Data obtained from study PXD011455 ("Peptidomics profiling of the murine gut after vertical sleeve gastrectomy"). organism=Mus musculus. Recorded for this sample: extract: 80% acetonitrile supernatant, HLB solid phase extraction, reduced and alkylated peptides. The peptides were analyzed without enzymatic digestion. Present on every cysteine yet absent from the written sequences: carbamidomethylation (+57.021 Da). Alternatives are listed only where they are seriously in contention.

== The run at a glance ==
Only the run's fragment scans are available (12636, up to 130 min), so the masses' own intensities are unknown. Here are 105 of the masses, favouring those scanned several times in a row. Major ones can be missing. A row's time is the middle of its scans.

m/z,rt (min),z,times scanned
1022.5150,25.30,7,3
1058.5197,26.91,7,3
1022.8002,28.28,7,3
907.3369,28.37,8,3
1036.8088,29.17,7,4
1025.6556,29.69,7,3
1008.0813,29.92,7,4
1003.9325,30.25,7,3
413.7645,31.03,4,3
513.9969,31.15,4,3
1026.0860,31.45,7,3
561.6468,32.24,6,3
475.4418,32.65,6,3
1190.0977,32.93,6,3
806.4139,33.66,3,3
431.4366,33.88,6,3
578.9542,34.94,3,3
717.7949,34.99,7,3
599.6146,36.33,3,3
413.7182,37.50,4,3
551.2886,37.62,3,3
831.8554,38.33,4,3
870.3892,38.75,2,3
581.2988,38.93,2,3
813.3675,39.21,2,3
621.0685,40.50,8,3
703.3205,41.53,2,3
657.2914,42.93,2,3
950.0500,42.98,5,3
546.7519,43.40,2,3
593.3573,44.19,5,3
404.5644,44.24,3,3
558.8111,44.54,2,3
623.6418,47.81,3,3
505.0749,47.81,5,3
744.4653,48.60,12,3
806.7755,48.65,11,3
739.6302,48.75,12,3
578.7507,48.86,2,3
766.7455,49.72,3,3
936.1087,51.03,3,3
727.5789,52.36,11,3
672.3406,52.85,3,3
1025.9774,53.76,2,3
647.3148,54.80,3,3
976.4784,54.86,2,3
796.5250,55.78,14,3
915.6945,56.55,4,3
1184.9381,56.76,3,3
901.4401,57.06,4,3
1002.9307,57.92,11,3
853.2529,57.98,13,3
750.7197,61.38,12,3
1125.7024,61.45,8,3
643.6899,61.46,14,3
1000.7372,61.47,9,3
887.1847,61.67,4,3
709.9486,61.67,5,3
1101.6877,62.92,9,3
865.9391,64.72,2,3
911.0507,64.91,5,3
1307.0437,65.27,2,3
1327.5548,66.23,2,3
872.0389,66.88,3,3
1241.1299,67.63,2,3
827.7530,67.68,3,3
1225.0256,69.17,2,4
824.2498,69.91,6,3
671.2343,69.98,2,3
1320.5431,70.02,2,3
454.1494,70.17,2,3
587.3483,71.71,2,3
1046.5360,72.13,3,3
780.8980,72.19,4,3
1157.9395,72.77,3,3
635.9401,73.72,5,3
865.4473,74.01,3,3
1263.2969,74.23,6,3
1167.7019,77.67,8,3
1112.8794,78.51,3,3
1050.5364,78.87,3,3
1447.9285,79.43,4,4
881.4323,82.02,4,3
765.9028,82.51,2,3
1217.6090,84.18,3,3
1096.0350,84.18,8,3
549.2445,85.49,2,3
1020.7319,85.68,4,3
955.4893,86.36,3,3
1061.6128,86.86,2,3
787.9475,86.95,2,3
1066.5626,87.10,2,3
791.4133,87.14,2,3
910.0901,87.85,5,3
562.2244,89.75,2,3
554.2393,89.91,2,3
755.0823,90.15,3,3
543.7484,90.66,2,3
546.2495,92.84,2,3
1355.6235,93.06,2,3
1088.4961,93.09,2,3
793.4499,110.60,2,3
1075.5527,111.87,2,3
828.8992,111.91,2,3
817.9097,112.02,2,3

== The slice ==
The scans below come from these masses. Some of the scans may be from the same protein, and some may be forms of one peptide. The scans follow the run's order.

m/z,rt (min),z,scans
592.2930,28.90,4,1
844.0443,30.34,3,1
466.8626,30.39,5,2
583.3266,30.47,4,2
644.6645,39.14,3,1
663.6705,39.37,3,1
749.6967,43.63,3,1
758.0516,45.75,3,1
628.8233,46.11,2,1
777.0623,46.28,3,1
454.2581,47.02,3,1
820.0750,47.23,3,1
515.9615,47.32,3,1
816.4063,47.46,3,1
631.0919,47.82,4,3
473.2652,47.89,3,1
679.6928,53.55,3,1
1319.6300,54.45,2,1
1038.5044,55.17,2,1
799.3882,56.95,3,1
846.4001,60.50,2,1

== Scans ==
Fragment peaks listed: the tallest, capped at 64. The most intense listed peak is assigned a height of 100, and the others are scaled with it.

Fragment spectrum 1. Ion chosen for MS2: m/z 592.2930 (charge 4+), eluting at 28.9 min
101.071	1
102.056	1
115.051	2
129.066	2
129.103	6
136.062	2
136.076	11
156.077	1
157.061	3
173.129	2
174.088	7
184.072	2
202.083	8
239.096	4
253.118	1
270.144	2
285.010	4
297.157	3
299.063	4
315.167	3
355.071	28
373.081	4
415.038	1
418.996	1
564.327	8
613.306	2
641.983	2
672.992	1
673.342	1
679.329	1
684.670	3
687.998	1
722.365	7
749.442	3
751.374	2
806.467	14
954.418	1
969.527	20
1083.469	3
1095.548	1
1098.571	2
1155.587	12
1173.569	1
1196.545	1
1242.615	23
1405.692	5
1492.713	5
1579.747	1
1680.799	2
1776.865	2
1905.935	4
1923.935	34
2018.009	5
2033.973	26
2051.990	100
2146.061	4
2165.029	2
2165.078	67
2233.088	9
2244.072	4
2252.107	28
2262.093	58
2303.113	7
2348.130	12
Hits: {"NSIQSRTSSYSGEYGGKGGKRF": "firm"}
Fragment matches: 101.071 [immonium Q] | 102.056 [immonium E] | 115.051 [GG internal] | 136.076 [immonium Y] | 174.088 [a(2)] | 184.072 [b(2)-H2O] | 202.083 [b(2)] | 297.157 [b(3)-H2O] | 315.167 [b(3)] | 564.327 [y(5)] | 613.306 [y(12)-NH3^2] | 641.983 [y(18)^3] | 684.670 [y(19)^3] | 722.365 [y(20)^3] | 749.442 [y(7)] | 751.374 [y(21)^3] | 806.467 [y(8)] | 969.527 [y(9)] | 1098.571 [y(10)] | 1155.587 [y(11)] | 1242.615 [y(12)] | 1405.692 [y(13)] | 1492.713 [y(14)] | 1579.747 [y(15)] | 1680.799 [y(16)] | 1905.935 [y(18)-H2O] | 1923.935 [y(18)] | 2033.973 [y(19)-H2O] | 2051.990 [y(19)] | 2165.078 [y(20)] | 2252.107 [y(21)]

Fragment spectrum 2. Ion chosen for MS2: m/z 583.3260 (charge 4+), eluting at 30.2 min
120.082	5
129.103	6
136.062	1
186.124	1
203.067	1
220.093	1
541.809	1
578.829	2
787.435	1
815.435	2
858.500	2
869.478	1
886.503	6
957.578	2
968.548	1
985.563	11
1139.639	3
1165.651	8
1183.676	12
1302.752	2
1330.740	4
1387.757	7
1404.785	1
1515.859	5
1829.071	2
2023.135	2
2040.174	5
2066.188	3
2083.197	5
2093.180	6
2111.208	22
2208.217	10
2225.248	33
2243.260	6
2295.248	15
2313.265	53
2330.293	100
Hits: {"NRRFVNVVPTFGKKKGPNANS": "firm"}
Fragment matches: 120.082 [immonium F] | 186.124 [GK internal] | 203.067 [y(2)-NH3] | 220.093 [y(2)] | 578.829 [parent-H2O^4] | 787.435 [b(6)] | 815.435 [y(8)] | 869.478 [b(7)-NH3] | 886.503 [b(7)] | 957.578 [a(8)] | 968.548 [b(8)-NH3] | 985.563 [b(8)] | 1165.651 [parent^2] | 1183.676 [b(10)] | 1302.752 [a(11)] | 1330.740 [b(11)] | 1387.757 [b(12)] | 1515.859 [b(13)] | 1829.071 [b(16)] | 2023.135 [b(18)-NH3] | 2040.174 [b(18)] | 2083.197 [a(19)] | 2093.180 [b(19)-H2O] | 2111.208 [b(19)] | 2208.217 [b(20)-NH3] | 2225.248 [b(20)] | 2330.293 [parent]

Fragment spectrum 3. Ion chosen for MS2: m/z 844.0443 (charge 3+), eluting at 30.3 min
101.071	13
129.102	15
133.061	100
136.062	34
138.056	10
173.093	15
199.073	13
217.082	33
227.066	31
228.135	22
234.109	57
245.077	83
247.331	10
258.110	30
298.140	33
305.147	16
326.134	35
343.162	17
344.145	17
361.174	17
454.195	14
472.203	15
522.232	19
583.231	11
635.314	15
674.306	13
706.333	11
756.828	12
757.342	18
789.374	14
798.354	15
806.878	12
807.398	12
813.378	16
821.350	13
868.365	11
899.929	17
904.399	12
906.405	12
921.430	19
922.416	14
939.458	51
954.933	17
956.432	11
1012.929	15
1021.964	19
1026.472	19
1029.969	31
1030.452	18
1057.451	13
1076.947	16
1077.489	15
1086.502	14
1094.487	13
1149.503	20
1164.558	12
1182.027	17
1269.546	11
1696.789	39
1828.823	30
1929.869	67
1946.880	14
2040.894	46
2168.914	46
Hits: {"EDVQETDTSQKDQSPASHEIATN": "firm"}
Fragment matches: 101.071 [immonium Q] | 133.061 [y(1)] | 173.093 [AT internal] | 217.082 [a(2)] | 227.066 [b(2)-H2O] | 228.135 [VQ internal] | 234.109 [y(2)] | 245.077 [b(2)] | 258.110 [QE internal] | 305.147 [y(3)] | 326.134 [b(3)-H2O] | 343.162 [DVQ internal] | 344.145 [b(3)] | 454.195 [b(4)-H2O] | 472.203 [b(4)] | 522.232 [PASHE internal] | 583.231 [b(5)-H2O] | 635.314 [PASHEI internal] | 798.354 [y(15)-NH3^2] | 806.878 [y(15)^2] | 906.405 [y(17)-NH3^2] | 921.430 [y(9)-H2O] | 922.416 [y(9)-NH3] | 939.458 [y(9)] | 956.432 [y(18)-H2O^2] | 1026.472 [y(10)] | 1029.969 [y(19)^2] | 1269.546 [y(12)] | 1696.789 [y(16)-NH3] | 1828.823 [y(17)] | 1929.869 [y(18)] | 2040.894 [y(19)-H2O]

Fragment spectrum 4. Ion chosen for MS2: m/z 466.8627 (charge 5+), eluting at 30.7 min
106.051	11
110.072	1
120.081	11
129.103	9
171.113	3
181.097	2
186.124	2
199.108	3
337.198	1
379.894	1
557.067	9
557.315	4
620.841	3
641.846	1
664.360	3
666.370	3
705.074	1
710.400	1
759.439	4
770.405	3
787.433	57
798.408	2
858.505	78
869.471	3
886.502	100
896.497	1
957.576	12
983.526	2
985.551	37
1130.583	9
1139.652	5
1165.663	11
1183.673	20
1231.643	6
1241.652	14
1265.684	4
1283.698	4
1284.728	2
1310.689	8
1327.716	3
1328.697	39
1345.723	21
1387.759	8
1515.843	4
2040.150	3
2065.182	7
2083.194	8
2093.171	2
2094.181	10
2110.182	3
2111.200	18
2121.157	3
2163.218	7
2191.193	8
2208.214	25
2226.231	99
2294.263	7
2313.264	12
Same neutral mass as scan 2, at another charge and at about the same time. Shared peaks include scan 2's b(6), b(7), b(10), b(12), b(13), b(18) and b(19).
Hits: {"NRRFVNVVPTFGKKKGPNANS": "firm"}
Fragment matches: 106.051 [y(1)] | 120.081 [immonium F] | 171.113 [PT-CO internal] | 181.097 [PT-H2O internal] | 186.124 [GK internal] | 199.108 [PT internal] | 337.198 [b(5)^2] | 664.360 [y(13)-H2O^2] | 759.439 [a(6)] | 770.405 [b(6)-NH3] | 787.433 [b(6)] | 798.408 [y(8)-NH3] | 858.505 [a(7)] | 869.471 [b(7)-NH3] | 886.502 [b(7)] | 983.526 [y(10)-NH3] | 1165.663 [b(10)-H2O] | 1183.673 [b(10)] | 1231.643 [y(12)-NH3] | 1327.716 [y(13)-H2O] | 1328.697 [y(13)-NH3] | 1345.723 [y(13)] | 1387.759 [b(12)] | 1515.843 [b(13)] | 2040.150 [b(18)] | 2083.194 [a(19)] | 2093.171 [b(19)-H2O] | 2094.181 [b(19)-NH3] | 2111.200 [b(19)] | 2208.214 [b(20)-NH3]

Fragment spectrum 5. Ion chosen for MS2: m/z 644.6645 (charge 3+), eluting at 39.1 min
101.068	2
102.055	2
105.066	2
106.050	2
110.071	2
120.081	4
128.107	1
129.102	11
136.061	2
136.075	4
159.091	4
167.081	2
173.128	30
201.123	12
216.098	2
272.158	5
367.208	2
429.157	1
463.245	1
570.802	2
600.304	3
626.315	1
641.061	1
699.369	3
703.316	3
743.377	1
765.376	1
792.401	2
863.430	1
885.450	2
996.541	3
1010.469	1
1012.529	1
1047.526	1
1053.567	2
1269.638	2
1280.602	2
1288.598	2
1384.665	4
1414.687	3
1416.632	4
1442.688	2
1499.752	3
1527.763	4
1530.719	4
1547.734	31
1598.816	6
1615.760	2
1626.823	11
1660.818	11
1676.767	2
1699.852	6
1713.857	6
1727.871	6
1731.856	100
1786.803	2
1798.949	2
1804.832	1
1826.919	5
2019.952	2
Hits: {"TVALPRSCPSAGTRCLVS": "good"}
Fragment matches: 106.050 [y(1)] | 173.128 [a(2)] | 201.123 [b(2)] | 216.098 [SAG internal] | 272.158 [b(3)] | 570.802 [b(11)^2] | 765.376 [y(14)-H2O^2] | 792.401 [y(7)] | 863.430 [y(8)] | 885.450 [b(8)] | 1047.526 [y(10)] | 1530.719 [y(14)-NH3] | 1547.734 [y(14)] | 1660.818 [y(15)] | 1713.857 [y(16)-H2O] | 1727.871 [b(16)] | 1731.856 [y(16)] | 1826.919 [b(17)]

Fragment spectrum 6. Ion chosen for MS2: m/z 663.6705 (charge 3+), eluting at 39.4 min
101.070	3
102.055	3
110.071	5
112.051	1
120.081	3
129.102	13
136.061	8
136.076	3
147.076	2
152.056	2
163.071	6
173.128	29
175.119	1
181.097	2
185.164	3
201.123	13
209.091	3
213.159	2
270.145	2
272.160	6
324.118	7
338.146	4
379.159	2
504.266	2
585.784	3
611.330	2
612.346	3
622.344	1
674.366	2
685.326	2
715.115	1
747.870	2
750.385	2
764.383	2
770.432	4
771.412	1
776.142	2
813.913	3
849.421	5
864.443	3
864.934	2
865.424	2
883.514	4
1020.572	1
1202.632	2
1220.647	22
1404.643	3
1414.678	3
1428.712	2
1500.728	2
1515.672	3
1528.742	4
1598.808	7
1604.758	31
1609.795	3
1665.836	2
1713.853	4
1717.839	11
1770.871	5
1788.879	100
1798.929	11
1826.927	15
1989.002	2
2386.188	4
Compared with scan 5, this peptide measures about 57.02 Da heavier. Recurring here: scan 5's b(2), b(3) and b(17). Moved by the same mass: scan 5's y(1) to 163.071 (y(2) here), y(7) to 849.421 (y(8) here), y(14) to 1604.758 (y(15) here), y(15) to 1717.839 (y(16) here), y(16) to 1788.879 (y(17) here).
Hits: {"TVALPRSCPSAGTRCLVSG": "good"}
Fragment matches: 163.071 [y(2)] | 173.128 [a(2)] | 185.164 [LV-CO internal] | 201.123 [b(2)] | 213.159 [LV internal] | 272.160 [b(3)] | 849.421 [y(8)] | 864.443 [b(16)^2] | 1604.758 [y(15)] | 1717.839 [y(16)] | 1770.871 [y(17)-H2O] | 1788.879 [y(17)] | 1798.929 [a(17)] | 1826.927 [b(17)] | 1989.002 [parent]

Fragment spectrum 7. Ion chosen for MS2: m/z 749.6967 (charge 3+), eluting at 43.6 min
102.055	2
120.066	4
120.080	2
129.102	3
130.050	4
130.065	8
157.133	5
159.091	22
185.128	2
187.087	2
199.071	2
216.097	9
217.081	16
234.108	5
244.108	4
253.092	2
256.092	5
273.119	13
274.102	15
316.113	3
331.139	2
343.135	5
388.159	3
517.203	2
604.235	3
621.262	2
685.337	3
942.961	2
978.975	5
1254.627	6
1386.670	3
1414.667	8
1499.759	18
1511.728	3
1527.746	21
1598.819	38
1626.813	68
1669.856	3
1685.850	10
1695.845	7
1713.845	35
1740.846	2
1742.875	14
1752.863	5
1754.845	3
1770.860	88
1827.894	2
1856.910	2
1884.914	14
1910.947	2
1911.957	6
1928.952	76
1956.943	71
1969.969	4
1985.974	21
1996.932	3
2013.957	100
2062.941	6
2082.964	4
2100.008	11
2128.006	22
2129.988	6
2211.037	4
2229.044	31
Hits: {"ALPRSCPSAGTRCLVSGWGNT": "firm"}
Fragment matches: 102.055 [y(1)-H2O] | 120.066 [y(1)] | 157.133 [a(2)] | 159.091 [immonium W] | 185.128 [b(2)] | 216.097 [y(2)-H2O] | 217.081 [y(2)-NH3] | 234.108 [y(2)] | 244.108 [GW internal] | 273.119 [y(3)-H2O] | 274.102 [y(3)-NH3] | 331.139 [SGW internal] | 388.159 [SGWG internal] | 517.203 [y(5)-NH3] | 604.235 [y(6)-NH3] | 621.262 [y(6)] | 685.337 [b(6)] | 978.975 [b(18)^2] | 1254.627 [b(12)] | 1386.670 [a(13)] | 1414.667 [b(13)] | 1499.759 [a(14)] | 1527.746 [b(14)] | 1598.819 [a(15)] | 1626.813 [b(15)] | 1685.850 [a(16)] | 1695.845 [b(16)-H2O] | 1713.845 [b(16)] | 1742.875 [a(17)] | 1752.863 [b(17)-H2O] | 1770.860 [b(17)] | 1928.952 [a(18)] | 1956.943 [b(18)] | 1985.974 [a(19)] | 1996.932 [b(19)-NH3] | 2013.957 [b(19)] | 2062.941 [y(19)] | 2100.008 [a(20)] | 2128.006 [b(20)]

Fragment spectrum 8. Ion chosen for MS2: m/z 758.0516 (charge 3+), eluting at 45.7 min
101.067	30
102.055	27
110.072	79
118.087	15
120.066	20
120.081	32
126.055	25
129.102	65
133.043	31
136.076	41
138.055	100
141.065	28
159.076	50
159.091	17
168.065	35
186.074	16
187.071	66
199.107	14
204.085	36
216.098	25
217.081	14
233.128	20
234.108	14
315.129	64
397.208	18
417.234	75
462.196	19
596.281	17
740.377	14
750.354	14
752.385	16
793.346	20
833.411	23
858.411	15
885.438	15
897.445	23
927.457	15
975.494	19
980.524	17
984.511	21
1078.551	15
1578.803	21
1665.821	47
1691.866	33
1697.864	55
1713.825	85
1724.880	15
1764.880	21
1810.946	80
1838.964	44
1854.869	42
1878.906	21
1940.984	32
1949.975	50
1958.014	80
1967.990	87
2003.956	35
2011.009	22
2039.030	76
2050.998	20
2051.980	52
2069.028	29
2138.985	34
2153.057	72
Hits: {"GEQFIDAAKIIRHPNYNANT": "good"}
Fragment matches: 102.055 [y(1)-H2O] | 110.072 [immonium H] | 120.066 [y(1)] | 120.081 [immonium F] | 136.076 [immonium Y] | 159.076 [a(2)] | 187.071 [b(2)] | 216.098 [y(2)-H2O] | 217.081 [y(2)-NH3] | 234.108 [y(2)] | 315.129 [b(3)] | 462.196 [b(4)] | 752.385 [parent-NH3^3] | 793.346 [y(7)] | 975.494 [b(17)-H2O^2] | 984.511 [b(17)^2] | 1697.864 [y(15)] | 1810.946 [y(16)] | 1940.984 [y(17)-NH3] | 1949.975 [b(17)-H2O] | 1958.014 [y(17)] | 1967.990 [b(17)] | 2039.030 [b(18)] | 2069.028 [y(18)-NH3] | 2153.057 [b(19)]

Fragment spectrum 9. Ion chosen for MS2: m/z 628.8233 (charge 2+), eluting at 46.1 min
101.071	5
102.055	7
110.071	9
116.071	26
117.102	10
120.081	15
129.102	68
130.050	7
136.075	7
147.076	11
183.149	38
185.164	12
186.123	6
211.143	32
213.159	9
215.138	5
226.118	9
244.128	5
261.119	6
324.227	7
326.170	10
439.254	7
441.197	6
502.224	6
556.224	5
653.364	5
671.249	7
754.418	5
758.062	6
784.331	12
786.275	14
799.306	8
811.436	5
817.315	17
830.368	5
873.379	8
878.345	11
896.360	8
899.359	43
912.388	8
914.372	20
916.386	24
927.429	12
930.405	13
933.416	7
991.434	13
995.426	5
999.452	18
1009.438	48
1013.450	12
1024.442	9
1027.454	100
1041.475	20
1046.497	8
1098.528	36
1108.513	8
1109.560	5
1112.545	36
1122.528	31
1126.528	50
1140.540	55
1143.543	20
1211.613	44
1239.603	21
Hits: {"LPLDDDDDKIV-(-0.98)": "firm"}
Fragment matches: 117.102 [y(1)] | 183.149 [a(2)] | 211.143 [b(2)] | 244.128 [DK internal] | 324.227 [b(3)] | 326.170 [PLD internal] | 439.254 [b(4)] | 441.197 [PLDD internal] | 556.224 [PLDDD internal] | 671.249 [PLDDDD internal] | 784.331 [b(7)] | 899.359 [b(8)] | 916.386 [y(8)-NH3] | 933.416 [y(8)] | 1009.438 [b(9)-H2O] | 1027.454 [b(9)] | 1046.497 [y(9)] | 1112.545 [a(10)] | 1122.528 [b(10)-H2O] | 1126.528 [y(10)-NH3] | 1140.540 [b(10)] | 1143.543 [y(10)]

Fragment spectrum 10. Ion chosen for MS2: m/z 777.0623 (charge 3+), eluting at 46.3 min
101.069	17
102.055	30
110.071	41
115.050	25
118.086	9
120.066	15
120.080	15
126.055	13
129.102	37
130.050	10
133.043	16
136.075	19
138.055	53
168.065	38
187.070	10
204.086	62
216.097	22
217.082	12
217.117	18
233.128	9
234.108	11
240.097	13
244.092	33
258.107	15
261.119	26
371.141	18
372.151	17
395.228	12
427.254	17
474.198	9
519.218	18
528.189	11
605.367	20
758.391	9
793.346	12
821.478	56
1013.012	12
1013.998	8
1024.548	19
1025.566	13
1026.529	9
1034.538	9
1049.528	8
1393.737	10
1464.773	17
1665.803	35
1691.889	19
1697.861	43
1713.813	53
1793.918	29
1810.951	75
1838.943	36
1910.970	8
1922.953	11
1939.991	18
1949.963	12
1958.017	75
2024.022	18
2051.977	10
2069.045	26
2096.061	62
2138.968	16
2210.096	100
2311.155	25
Relative to scan 8, this peptide measures about 57.03 Da heavier. Recurring here: scan 8's y(1), y(2), y(7), y(15), y(16) and y(17). Shifted by that mass, divided by the ion's charge: that scan's b(3) to 372.151 (b(4) here), b(4) to 519.218 (b(5) here), b(17)^2 to 1013.012 (b(18)^2 here), b(18) to 2096.061 (b(19) here), b(19) to 2210.096 (b(20) here).
Hits: {"GGEQFIDAAKIIRHPNYNANT": "firm"}
Fragment matches: 102.055 [y(1)-H2O] | 110.071 [immonium H] | 115.050 [b(2)] | 120.066 [y(1)] | 120.080 [immonium F] | 136.075 [immonium Y] | 187.070 [GE internal] | 216.097 [a(3)] | 217.082 [y(2)-NH3] | 234.108 [y(2)] | 240.097 [EQ-H2O internal] | 244.092 [b(3)] | 258.107 [EQ internal] | 372.151 [b(4)] | 519.218 [b(5)] | 793.346 [y(7)] | 1013.012 [b(18)^2] | 1034.538 [y(18)-H2O^2] | 1697.861 [y(15)] | 1793.918 [y(16)-NH3] | 1810.951 [y(16)] | 1910.970 [b(17)] | 1958.017 [y(17)] | 2069.045 [y(18)-NH3] | 2096.061 [b(19)] | 2210.096 [b(20)]

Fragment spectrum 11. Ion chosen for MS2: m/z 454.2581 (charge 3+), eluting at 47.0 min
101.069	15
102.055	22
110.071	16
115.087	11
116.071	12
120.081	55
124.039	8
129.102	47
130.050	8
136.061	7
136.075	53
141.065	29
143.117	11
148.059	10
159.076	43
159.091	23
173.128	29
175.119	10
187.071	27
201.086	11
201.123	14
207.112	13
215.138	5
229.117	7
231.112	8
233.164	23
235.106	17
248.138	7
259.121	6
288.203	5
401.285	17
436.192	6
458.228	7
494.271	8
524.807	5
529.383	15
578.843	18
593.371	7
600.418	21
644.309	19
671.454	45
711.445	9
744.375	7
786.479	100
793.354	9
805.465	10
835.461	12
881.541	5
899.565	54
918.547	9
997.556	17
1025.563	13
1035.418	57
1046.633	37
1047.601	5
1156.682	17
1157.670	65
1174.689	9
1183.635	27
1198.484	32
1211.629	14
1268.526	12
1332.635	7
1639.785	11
Against scan 8, this peptide measures about 911.38 Da lighter. Shared peaks include scan 8's b(2). Moved by the same mass: scan 8's y(15) to 786.479 (y(7) here), y(16) to 899.565 (y(8) here), y(17) to 1046.633 (y(9) here).
Hits: {"GEQFIDAAKIIR": "firm"}
Fragment matches: 102.055 [immonium E] | 120.081 [immonium F] | 159.076 [a(2)] | 175.119 [y(1)] | 187.071 [b(2)] | 201.123 [ID-CO internal] | 229.117 [ID internal] | 288.203 [y(2)] | 401.285 [y(3)] | 529.383 [y(4)] | 578.843 [y(10)-H2O^2] | 600.418 [y(5)] | 671.454 [y(6)] | 786.479 [y(7)] | 899.565 [y(8)] | 1046.633 [y(9)] | 1156.682 [y(10)-H2O] | 1157.670 [y(10)-NH3] | 1174.689 [y(10)]

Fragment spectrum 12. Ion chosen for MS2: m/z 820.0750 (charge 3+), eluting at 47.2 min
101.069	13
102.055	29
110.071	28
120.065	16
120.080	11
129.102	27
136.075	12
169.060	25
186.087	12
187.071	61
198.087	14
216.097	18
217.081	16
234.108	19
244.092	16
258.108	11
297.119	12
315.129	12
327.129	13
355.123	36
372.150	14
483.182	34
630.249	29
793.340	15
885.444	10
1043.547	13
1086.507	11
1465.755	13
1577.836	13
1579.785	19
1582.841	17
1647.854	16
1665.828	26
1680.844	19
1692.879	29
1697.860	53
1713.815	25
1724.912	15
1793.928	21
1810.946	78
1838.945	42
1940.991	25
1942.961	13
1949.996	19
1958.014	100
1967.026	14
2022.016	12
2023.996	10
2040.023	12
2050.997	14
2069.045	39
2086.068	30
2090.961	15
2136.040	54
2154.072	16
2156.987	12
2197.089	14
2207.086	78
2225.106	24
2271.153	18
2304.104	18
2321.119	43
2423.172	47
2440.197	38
Against scan 10, this peptide measures about 129.04 Da heavier. Shared peaks include scan 10's y(1), y(2), y(7), y(15), y(16) and y(17). Shifted by that mass: scan 10's b(2) to 244.092 (b(3) here), b(17) to 2040.023 (b(18) here), b(19) to 2225.106 (b(20) here).
Hits: {"EGGEQFIDAAKIIRHPNYNANT": "firm"}
Fragment matches: 102.055 [a(1)] | 110.071 [immonium H] | 120.065 [y(1)] | 120.080 [immonium F] | 136.075 [immonium Y] | 169.060 [b(2)-H2O] | 186.087 [NA internal] | 187.071 [b(2)] | 216.097 [a(3)] | 217.081 [y(2)-NH3] | 234.108 [y(2)] | 244.092 [b(3)] | 258.108 [EQ internal] | 297.119 [GEQ-H2O internal] | 315.129 [GEQ internal] | 355.123 [b(4)-H2O] | 372.150 [GGEQ internal] | 483.182 [b(5)-H2O] | 630.249 [b(6)-H2O] | 793.340 [y(7)] | 1043.547 [y(18)^2] | 1086.507 [y(9)] | 1582.841 [y(14)] | 1647.854 [b(15)-H2O] | 1680.844 [y(15)-NH3] | 1697.860 [y(15)] | 1793.928 [y(16)-NH3] | 1810.946 [y(16)] | 1940.991 [y(17)-NH3] | 1958.014 [y(17)] | 2022.016 [b(18)-H2O] | 2040.023 [b(18)] | 2069.045 [y(18)-NH3] | 2086.068 [y(18)] | 2136.040 [b(19)-H2O] | 2154.072 [b(19)] | 2197.089 [y(19)-H2O] | 2207.086 [b(20)-H2O] | 2225.106 [b(20)] | 2321.119 [b(21)-H2O]

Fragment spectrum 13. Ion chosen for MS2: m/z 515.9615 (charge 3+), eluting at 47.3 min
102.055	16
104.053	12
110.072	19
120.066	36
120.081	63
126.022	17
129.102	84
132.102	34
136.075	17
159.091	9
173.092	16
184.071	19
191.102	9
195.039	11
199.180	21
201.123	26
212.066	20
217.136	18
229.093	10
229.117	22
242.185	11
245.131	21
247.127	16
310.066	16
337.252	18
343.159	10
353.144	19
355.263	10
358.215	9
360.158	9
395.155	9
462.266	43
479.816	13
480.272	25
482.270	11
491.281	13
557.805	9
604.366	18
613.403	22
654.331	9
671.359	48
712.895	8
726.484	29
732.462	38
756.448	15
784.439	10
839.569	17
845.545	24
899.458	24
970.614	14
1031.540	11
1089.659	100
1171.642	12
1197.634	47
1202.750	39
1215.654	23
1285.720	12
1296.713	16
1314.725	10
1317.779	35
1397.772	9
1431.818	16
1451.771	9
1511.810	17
Hits: {"NNDIMLIKLKTAAT": "firm"}
Fragment matches: 102.055 [y(1)-H2O] | 104.053 [immonium M] | 120.066 [y(1)] | 173.092 [y(2)-H2O] | 191.102 [y(2)] | 212.066 [b(2)-NH3] | 229.093 [b(2)] | 343.159 [NDI internal] | 358.215 [IML internal] | 360.158 [DIM internal] | 479.816 [y(9)^2] | 491.281 [y(5)] | 604.366 [y(6)] | 732.462 [y(7)] | 845.545 [y(8)] | 1089.659 [y(10)] | 1202.750 [y(11)] | 1317.779 [y(12)] | 1431.818 [y(13)]

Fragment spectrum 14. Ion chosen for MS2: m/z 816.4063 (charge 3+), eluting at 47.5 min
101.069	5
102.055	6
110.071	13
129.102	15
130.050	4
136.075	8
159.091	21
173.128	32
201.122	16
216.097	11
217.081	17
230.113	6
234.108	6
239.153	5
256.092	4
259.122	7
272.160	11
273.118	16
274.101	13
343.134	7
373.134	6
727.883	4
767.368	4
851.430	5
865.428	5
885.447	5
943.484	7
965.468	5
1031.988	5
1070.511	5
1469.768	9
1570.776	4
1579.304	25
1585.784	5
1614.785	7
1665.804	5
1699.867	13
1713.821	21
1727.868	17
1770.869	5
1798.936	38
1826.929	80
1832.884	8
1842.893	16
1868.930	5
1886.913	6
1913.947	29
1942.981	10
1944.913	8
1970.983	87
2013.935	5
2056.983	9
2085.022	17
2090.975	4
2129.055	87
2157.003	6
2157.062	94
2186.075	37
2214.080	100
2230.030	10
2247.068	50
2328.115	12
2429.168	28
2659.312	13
Against scan 7, the neutral mass is about 200.13 Da heavier. Shared peaks include scan 7's y(2). Moved by the same mass: scan 7's b(13) to 1614.785 (b(15) here), b(14) to 1727.868 (b(16) here), b(15) to 1826.929 (b(17) here), b(16) to 1913.947 (b(18) here), b(17) to 1970.983 (b(19) here).
Hits: {"TVALPRSCPSAGTRCLVSGWGNT": "firm"}
Fragment matches: 102.055 [y(1)-H2O] | 159.091 [immonium W] | 173.128 [a(2)] | 201.122 [b(2)] | 216.097 [y(2)-H2O] | 217.081 [y(2)-NH3] | 230.113 [AGT internal] | 234.108 [y(2)] | 272.160 [b(3)] | 273.118 [y(3)-H2O] | 274.101 [y(3)-NH3] | 727.883 [b(14)^2] | 1070.511 [b(20)-NH3^2] | 1614.785 [b(15)] | 1699.867 [a(16)] | 1727.868 [b(16)] | 1798.936 [a(17)] | 1826.929 [b(17)] | 1913.947 [b(18)] | 1942.981 [a(19)] | 1970.983 [b(19)] | 2129.055 [a(20)] | 2157.062 [b(20)] | 2186.075 [a(21)] | 2214.080 [b(21)] | 2230.030 [y(21)-NH3] | 2247.068 [y(21)] | 2328.115 [b(22)]

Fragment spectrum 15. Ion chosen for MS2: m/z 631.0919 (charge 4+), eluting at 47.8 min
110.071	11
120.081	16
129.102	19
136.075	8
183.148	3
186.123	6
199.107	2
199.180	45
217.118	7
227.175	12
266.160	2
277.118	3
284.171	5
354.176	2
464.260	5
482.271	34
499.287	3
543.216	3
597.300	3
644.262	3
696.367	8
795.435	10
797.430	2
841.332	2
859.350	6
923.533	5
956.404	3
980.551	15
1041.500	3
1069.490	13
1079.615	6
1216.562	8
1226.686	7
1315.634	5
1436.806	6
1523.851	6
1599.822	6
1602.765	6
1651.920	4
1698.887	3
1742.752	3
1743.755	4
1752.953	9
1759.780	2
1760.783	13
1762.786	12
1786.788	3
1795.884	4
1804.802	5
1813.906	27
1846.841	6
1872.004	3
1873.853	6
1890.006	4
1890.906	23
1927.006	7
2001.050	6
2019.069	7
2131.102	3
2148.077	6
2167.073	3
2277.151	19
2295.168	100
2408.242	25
Hits: {"IIFEEHTQSPIFVGKVVDPTHK": "firm"}
Fragment matches: 110.071 [immonium H] | 120.081 [immonium F] | 129.102 [y(1)-H2O] | 186.123 [GK internal] | 199.107 [PT internal] | 199.180 [a(2)] | 227.175 [b(2)] | 266.160 [y(2)-H2O] | 277.118 [FE internal] | 284.171 [y(2)] | 464.260 [y(4)-H2O] | 482.271 [y(4)] | 543.216 [FEEH internal] | 597.300 [y(5)] | 696.367 [y(6)] | 795.435 [y(7)] | 923.533 [y(8)] | 980.551 [y(9)] | 1079.615 [y(10)] | 1226.686 [y(11)] | 1436.806 [y(13)] | 1523.851 [y(14)] | 1651.920 [y(15)] | 1752.953 [y(16)] | 1872.004 [y(17)-H2O] | 1890.006 [y(17)] | 2001.050 [y(18)-H2O] | 2019.069 [y(18)] | 2131.102 [y(19)-NH3] | 2148.077 [y(19)] | 2277.151 [y(20)-H2O] | 2295.168 [y(20)] | 2408.242 [y(21)]

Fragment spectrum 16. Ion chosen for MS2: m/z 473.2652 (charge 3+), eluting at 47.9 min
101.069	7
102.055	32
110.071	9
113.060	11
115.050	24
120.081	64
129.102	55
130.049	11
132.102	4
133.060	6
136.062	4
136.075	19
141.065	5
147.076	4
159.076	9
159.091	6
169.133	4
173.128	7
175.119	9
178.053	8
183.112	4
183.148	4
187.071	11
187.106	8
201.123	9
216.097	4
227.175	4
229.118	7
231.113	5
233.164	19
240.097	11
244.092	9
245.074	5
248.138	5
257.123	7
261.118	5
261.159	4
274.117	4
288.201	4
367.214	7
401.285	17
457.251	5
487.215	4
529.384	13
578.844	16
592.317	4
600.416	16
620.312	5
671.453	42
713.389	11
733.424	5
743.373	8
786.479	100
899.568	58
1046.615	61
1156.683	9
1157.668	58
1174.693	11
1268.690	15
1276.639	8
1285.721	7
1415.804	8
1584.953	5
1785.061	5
Against scan 11, this peptide measures about 57.02 Da heavier. Shared peaks include that scan's y(2), y(3), y(4), y(5), y(6), y(7), y(8) and y(10). Shifted by that mass: scan 11's b(2) to 244.092 (b(3) here).
Hits: {"GGEQFIDAAKIIR": "firm"}
Fragment matches: 101.069 [immonium Q] | 102.055 [immonium E] | 115.050 [b(2)] | 120.081 [immonium F] | 159.076 [GE-CO internal] | 175.119 [y(1)] | 187.071 [GE internal] | 201.123 [ID-CO internal] | 216.097 [a(3)] | 227.175 [II internal] | 229.118 [ID internal] | 233.164 [FI-CO internal] | 244.092 [b(3)] | 261.159 [FI internal] | 288.201 [y(2)] | 401.285 [y(3)] | 529.384 [y(4)] | 578.844 [y(10)-H2O^2] | 600.416 [y(5)] | 671.453 [y(6)] | 786.479 [y(7)] | 899.568 [y(8)] | 1156.683 [y(10)-H2O] | 1157.668 [y(10)-NH3] | 1174.693 [y(10)] | 1285.721 [y(11)-H2O]

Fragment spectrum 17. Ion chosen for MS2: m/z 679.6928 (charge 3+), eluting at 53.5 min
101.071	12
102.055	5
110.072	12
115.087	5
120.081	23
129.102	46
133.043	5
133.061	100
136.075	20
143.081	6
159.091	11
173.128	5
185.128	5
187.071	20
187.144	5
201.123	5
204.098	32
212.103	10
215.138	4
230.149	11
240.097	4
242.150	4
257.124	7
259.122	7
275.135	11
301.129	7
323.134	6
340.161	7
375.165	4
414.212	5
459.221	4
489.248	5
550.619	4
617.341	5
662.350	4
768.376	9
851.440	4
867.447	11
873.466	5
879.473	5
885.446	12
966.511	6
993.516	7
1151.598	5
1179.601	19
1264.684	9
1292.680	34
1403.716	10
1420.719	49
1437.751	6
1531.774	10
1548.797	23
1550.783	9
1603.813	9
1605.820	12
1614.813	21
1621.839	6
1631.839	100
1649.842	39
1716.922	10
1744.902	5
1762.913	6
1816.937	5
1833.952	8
Hits: {"TKVCKYVNWIQQTIAAN": "firm"}
Fragment matches: 101.071 [immonium Q] | 115.087 [AA-CO internal] | 133.043 [immonium C(cam)] | 133.061 [y(1)] | 136.075 [immonium Y] | 143.081 [AA internal] | 159.091 [immonium W] | 185.128 [IA internal] | 187.071 [y(2)-NH3] | 187.144 [TI-CO internal] | 204.098 [y(2)] | 215.138 [TI internal] | 230.149 [b(2)] | 242.150 [IQ internal] | 257.124 [y(3)-H2O] | 275.135 [y(3)] | 301.129 [NW internal] | 414.212 [NWI internal] | 489.248 [b(4)] | 617.341 [b(5)] | 879.473 [b(7)] | 993.516 [b(8)] | 1151.598 [a(9)] | 1179.601 [b(9)] | 1264.684 [a(10)] | 1292.680 [b(10)] | 1403.716 [b(11)-NH3] | 1531.774 [b(12)-NH3] | 1548.797 [b(12)] | 1621.839 [a(13)] | 1631.839 [b(13)-H2O] | 1649.842 [b(13)] | 1744.902 [b(14)-H2O] | 1762.913 [b(14)] | 1816.937 [b(15)-NH3] | 1833.952 [b(15)]

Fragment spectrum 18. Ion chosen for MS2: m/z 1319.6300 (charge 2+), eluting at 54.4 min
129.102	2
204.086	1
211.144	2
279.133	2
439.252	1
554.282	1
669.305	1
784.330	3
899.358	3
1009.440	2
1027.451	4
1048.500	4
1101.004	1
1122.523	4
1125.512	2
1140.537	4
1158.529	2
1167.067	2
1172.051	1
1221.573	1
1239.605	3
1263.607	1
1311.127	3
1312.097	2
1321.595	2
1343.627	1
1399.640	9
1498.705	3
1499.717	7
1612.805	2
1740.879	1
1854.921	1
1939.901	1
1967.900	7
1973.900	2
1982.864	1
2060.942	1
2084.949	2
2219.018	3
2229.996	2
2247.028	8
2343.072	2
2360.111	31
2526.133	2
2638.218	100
Against scan 9, this peptide measures about 1381.61 Da heavier. Shared peaks include that scan's b(2), b(4), b(7), b(8), b(9) and b(10). Moved by the same mass: scan 9's y(1) to 1498.705 (y(13) here).
Hits: {"LPLDDDDDKIVGGYTCQRNALPY": "firm"}
Fragment matches: 211.144 [b(2)] | 279.133 [y(2)] | 439.252 [b(4)] | 554.282 [b(5)] | 669.305 [b(6)] | 784.330 [b(7)] | 899.358 [b(8)] | 1009.440 [b(9)-H2O] | 1027.451 [b(9)] | 1122.523 [y(9)] | 1140.537 [b(10)] | 1172.051 [b(21)-NH3^2] | 1239.605 [b(11)] | 1399.640 [y(12)] | 1498.705 [y(13)] | 1854.921 [y(16)] | 2084.949 [y(18)] | 2219.018 [a(20)] | 2229.996 [b(20)-NH3] | 2247.028 [b(20)] | 2343.072 [b(21)-NH3] | 2360.111 [b(21)] | 2638.218 [parent]

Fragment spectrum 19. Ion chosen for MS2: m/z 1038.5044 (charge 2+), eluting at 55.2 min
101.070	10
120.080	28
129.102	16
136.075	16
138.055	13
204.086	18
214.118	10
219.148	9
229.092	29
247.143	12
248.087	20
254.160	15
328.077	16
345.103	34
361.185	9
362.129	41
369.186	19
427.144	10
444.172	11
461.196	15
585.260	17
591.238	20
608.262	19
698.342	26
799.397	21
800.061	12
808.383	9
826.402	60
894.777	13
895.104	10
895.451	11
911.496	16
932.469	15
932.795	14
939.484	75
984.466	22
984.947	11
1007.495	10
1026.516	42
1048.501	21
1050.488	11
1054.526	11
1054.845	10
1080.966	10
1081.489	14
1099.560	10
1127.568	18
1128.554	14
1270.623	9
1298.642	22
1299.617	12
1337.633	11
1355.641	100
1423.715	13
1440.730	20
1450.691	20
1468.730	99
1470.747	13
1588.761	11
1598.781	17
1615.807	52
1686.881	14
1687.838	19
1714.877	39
Hits: {"RPDSELQLSTGNGLFVNND": "firm"}
Fragment matches: 101.070 [immonium Q] | 120.080 [immonium F] | 214.118 [VN internal] | 219.148 [FV-CO internal] | 229.092 [NN internal] | 247.143 [FV internal] | 248.087 [y(2)] | 254.160 [b(2)] | 345.103 [y(3)-NH3] | 361.185 [FVN internal] | 362.129 [y(3)] | 369.186 [b(3)] | 444.172 [y(4)-NH3] | 461.196 [y(4)] | 585.260 [b(5)] | 591.238 [y(5)-NH3] | 608.262 [y(5)] | 698.342 [b(6)] | 799.397 [b(15)-H2O^2] | 808.383 [b(7)-H2O] | 826.402 [b(7)] | 911.496 [a(8)] | 939.484 [b(8)] | 1026.516 [b(9)] | 1050.488 [y(10)] | 1127.568 [b(10)] | 1337.633 [b(13)-H2O] | 1355.641 [b(13)] | 1440.730 [a(14)] | 1468.730 [b(14)] | 1598.781 [b(15)-NH3] | 1615.807 [b(15)] | 1686.881 [a(16)] | 1714.877 [b(16)]

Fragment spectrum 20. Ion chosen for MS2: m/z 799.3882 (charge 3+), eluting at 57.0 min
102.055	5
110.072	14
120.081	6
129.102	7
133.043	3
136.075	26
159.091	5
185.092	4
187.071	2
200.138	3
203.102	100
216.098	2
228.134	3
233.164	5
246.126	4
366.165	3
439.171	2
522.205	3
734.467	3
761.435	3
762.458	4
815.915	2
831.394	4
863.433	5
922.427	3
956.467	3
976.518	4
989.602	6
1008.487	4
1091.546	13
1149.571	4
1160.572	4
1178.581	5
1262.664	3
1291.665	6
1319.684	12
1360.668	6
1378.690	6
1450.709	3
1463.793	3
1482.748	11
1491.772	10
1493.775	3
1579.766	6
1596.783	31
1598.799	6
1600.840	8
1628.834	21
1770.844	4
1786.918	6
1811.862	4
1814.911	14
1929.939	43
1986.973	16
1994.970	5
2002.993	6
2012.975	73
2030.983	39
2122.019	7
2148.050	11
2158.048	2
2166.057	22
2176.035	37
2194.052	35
Hits: {"FISGRSGSAIDSISLHWDTYPS": "firm"}
Fragment matches: 110.072 [immonium H] | 120.081 [immonium F] | 136.075 [immonium Y] | 159.091 [immonium W] | 185.092 [y(2)-H2O] | 203.102 [y(2)] | 216.098 [GSA internal] | 233.164 [a(2)] | 366.165 [y(3)] | 439.171 [HWD internal] | 863.433 [b(9)] | 956.467 [b(18)-H2O^2] | 976.518 [b(10)] | 1091.546 [b(11)] | 1160.572 [b(12)-H2O] | 1178.581 [b(12)] | 1291.665 [b(13)] | 1378.690 [b(14)] | 1491.772 [b(15)] | 1600.840 [a(16)] | 1628.834 [b(16)] | 1786.918 [a(17)] | 1814.911 [b(17)] | 1929.939 [b(18)] | 2002.993 [a(19)] | 2012.975 [b(19)-H2O] | 2030.983 [b(19)] | 2166.057 [a(20)] | 2176.035 [b(20)-H2O] | 2194.052 [b(20)]

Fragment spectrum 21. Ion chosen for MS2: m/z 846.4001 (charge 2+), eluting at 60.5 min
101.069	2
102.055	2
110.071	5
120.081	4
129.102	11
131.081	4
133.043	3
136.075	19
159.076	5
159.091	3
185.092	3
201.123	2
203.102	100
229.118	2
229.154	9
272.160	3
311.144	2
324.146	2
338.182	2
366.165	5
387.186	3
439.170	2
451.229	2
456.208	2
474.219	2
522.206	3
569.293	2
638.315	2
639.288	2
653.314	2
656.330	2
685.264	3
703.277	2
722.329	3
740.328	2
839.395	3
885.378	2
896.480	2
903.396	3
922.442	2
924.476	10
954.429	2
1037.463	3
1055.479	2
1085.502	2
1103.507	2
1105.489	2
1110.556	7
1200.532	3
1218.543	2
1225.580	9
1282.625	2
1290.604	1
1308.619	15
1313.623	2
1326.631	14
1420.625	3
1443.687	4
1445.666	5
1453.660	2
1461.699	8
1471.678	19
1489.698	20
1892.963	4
Relative to scan 20, this peptide measures about 704.36 Da lighter. Recurring here: that scan's y(2) and y(3). Moved by the same mass: scan 20's b(9) to 159.076 (b(2) here), b(10) to 272.160 (b(3) here), b(11) to 387.186 (b(4) here), b(12) to 474.219 (b(5) here), b(16) to 924.476 (b(9) here).
Hits: {"SAIDSISLHWDTYPS": "firm"}
Fragment matches: 110.071 [immonium H] | 131.081 [a(2)] | 136.075 [immonium Y] | 159.076 [b(2)] | 159.091 [immonium W] | 185.092 [y(2)-H2O] | 201.123 [SI internal] | 203.102 [y(2)] | 229.118 [ID internal] | 272.160 [b(3)] | 324.146 [HW internal] | 338.182 [SLH internal] | 366.165 [y(3)] | 387.186 [b(4)] | 439.170 [HWD internal] | 456.208 [b(5)-H2O] | 474.219 [b(5)] | 569.293 [b(6)-H2O] | 653.314 [y(11)^2] | 656.330 [b(7)-H2O] | 896.480 [a(9)] | 924.476 [b(9)] | 1105.489 [y(9)] | 1110.556 [b(10)] | 1225.580 [b(11)] | 1308.619 [b(12)-H2O] | 1326.631 [b(12)] | 1420.625 [y(12)] | 1461.699 [a(13)] | 1471.678 [b(13)-H2O] | 1489.698 [b(13)]

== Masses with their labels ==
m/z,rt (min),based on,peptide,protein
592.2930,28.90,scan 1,NSIQSRTSSYSGEYGGKGGKRF,Zg16
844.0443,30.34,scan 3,EDVQETDTSQKDQSPASHEIATN,Serpina1b (or a close relative)
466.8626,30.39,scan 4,NRRFVNVVPTFGKKKGPNANS,Fau
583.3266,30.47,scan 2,NRRFVNVVPTFGKKKGPNANS,Fau
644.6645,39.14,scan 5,TVALPRSCPSAGTRCLVS,Prss3b
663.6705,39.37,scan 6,TVALPRSCPSAGTRCLVSG,Prss3b
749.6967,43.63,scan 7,ALPRSCPSAGTRCLVSGWGNT,Prss3b
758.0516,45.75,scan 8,GEQFIDAAKIIRHPNYNANT,Prss3b
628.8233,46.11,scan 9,LPLDDDDDKIV-(-0.98),Prss3b
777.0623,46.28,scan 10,GGEQFIDAAKIIRHPNYNANT,Prss3b
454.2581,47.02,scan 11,GEQFIDAAKIIR,Prss3b
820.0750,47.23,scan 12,EGGEQFIDAAKIIRHPNYNANT,Prss3b
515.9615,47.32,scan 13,NNDIMLIKLKTAAT,Prss3b
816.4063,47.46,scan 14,TVALPRSCPSAGTRCLVSGWGNT,Prss3b
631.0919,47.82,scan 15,IIFEEHTQSPIFVGKVVDPTHK,Serpina1b (or a close relative)
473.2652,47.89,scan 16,GGEQFIDAAKIIR,Prss3b
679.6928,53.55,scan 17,TKVCKYVNWIQQTIAAN,Prss3b
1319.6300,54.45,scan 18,LPLDDDDDKIVGGYTCQRNALPY,Prss3b
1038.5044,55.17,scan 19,RPDSELQLSTGNGLFVNND,Serpina1b (or a close relative)
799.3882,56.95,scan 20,FISGRSGSAIDSISLHWDTYPS,Zg16
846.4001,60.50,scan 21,SAIDSISLHWDTYPS,Zg16

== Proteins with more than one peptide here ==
- Scans 1, 20 and 21: 3 peptides of Zymogen granule membrane protein 16 (Zg16, Q8K0C5). These scans cover residues 17-38 and 141-162 of its 167 residues.
- Scans 3, 15 and 19: 3 peptides of Alpha-1-antitrypsin 1-2 (Serpina1b, P22599). These scans cover residues 25-47, 123-141 and 392-413 of its 413 residues. Each could also come from a close relative.
- Scans 5, 6, 7, 8, 9, 10, 11, 12, 13, 14, 16, 17 and 18: 13 peptides of trypsin (Prss3b, Q9CPN9). These scans cover residues 16-38, 83-104, 106-119, 126-148 and 231-247 of its 247 residues.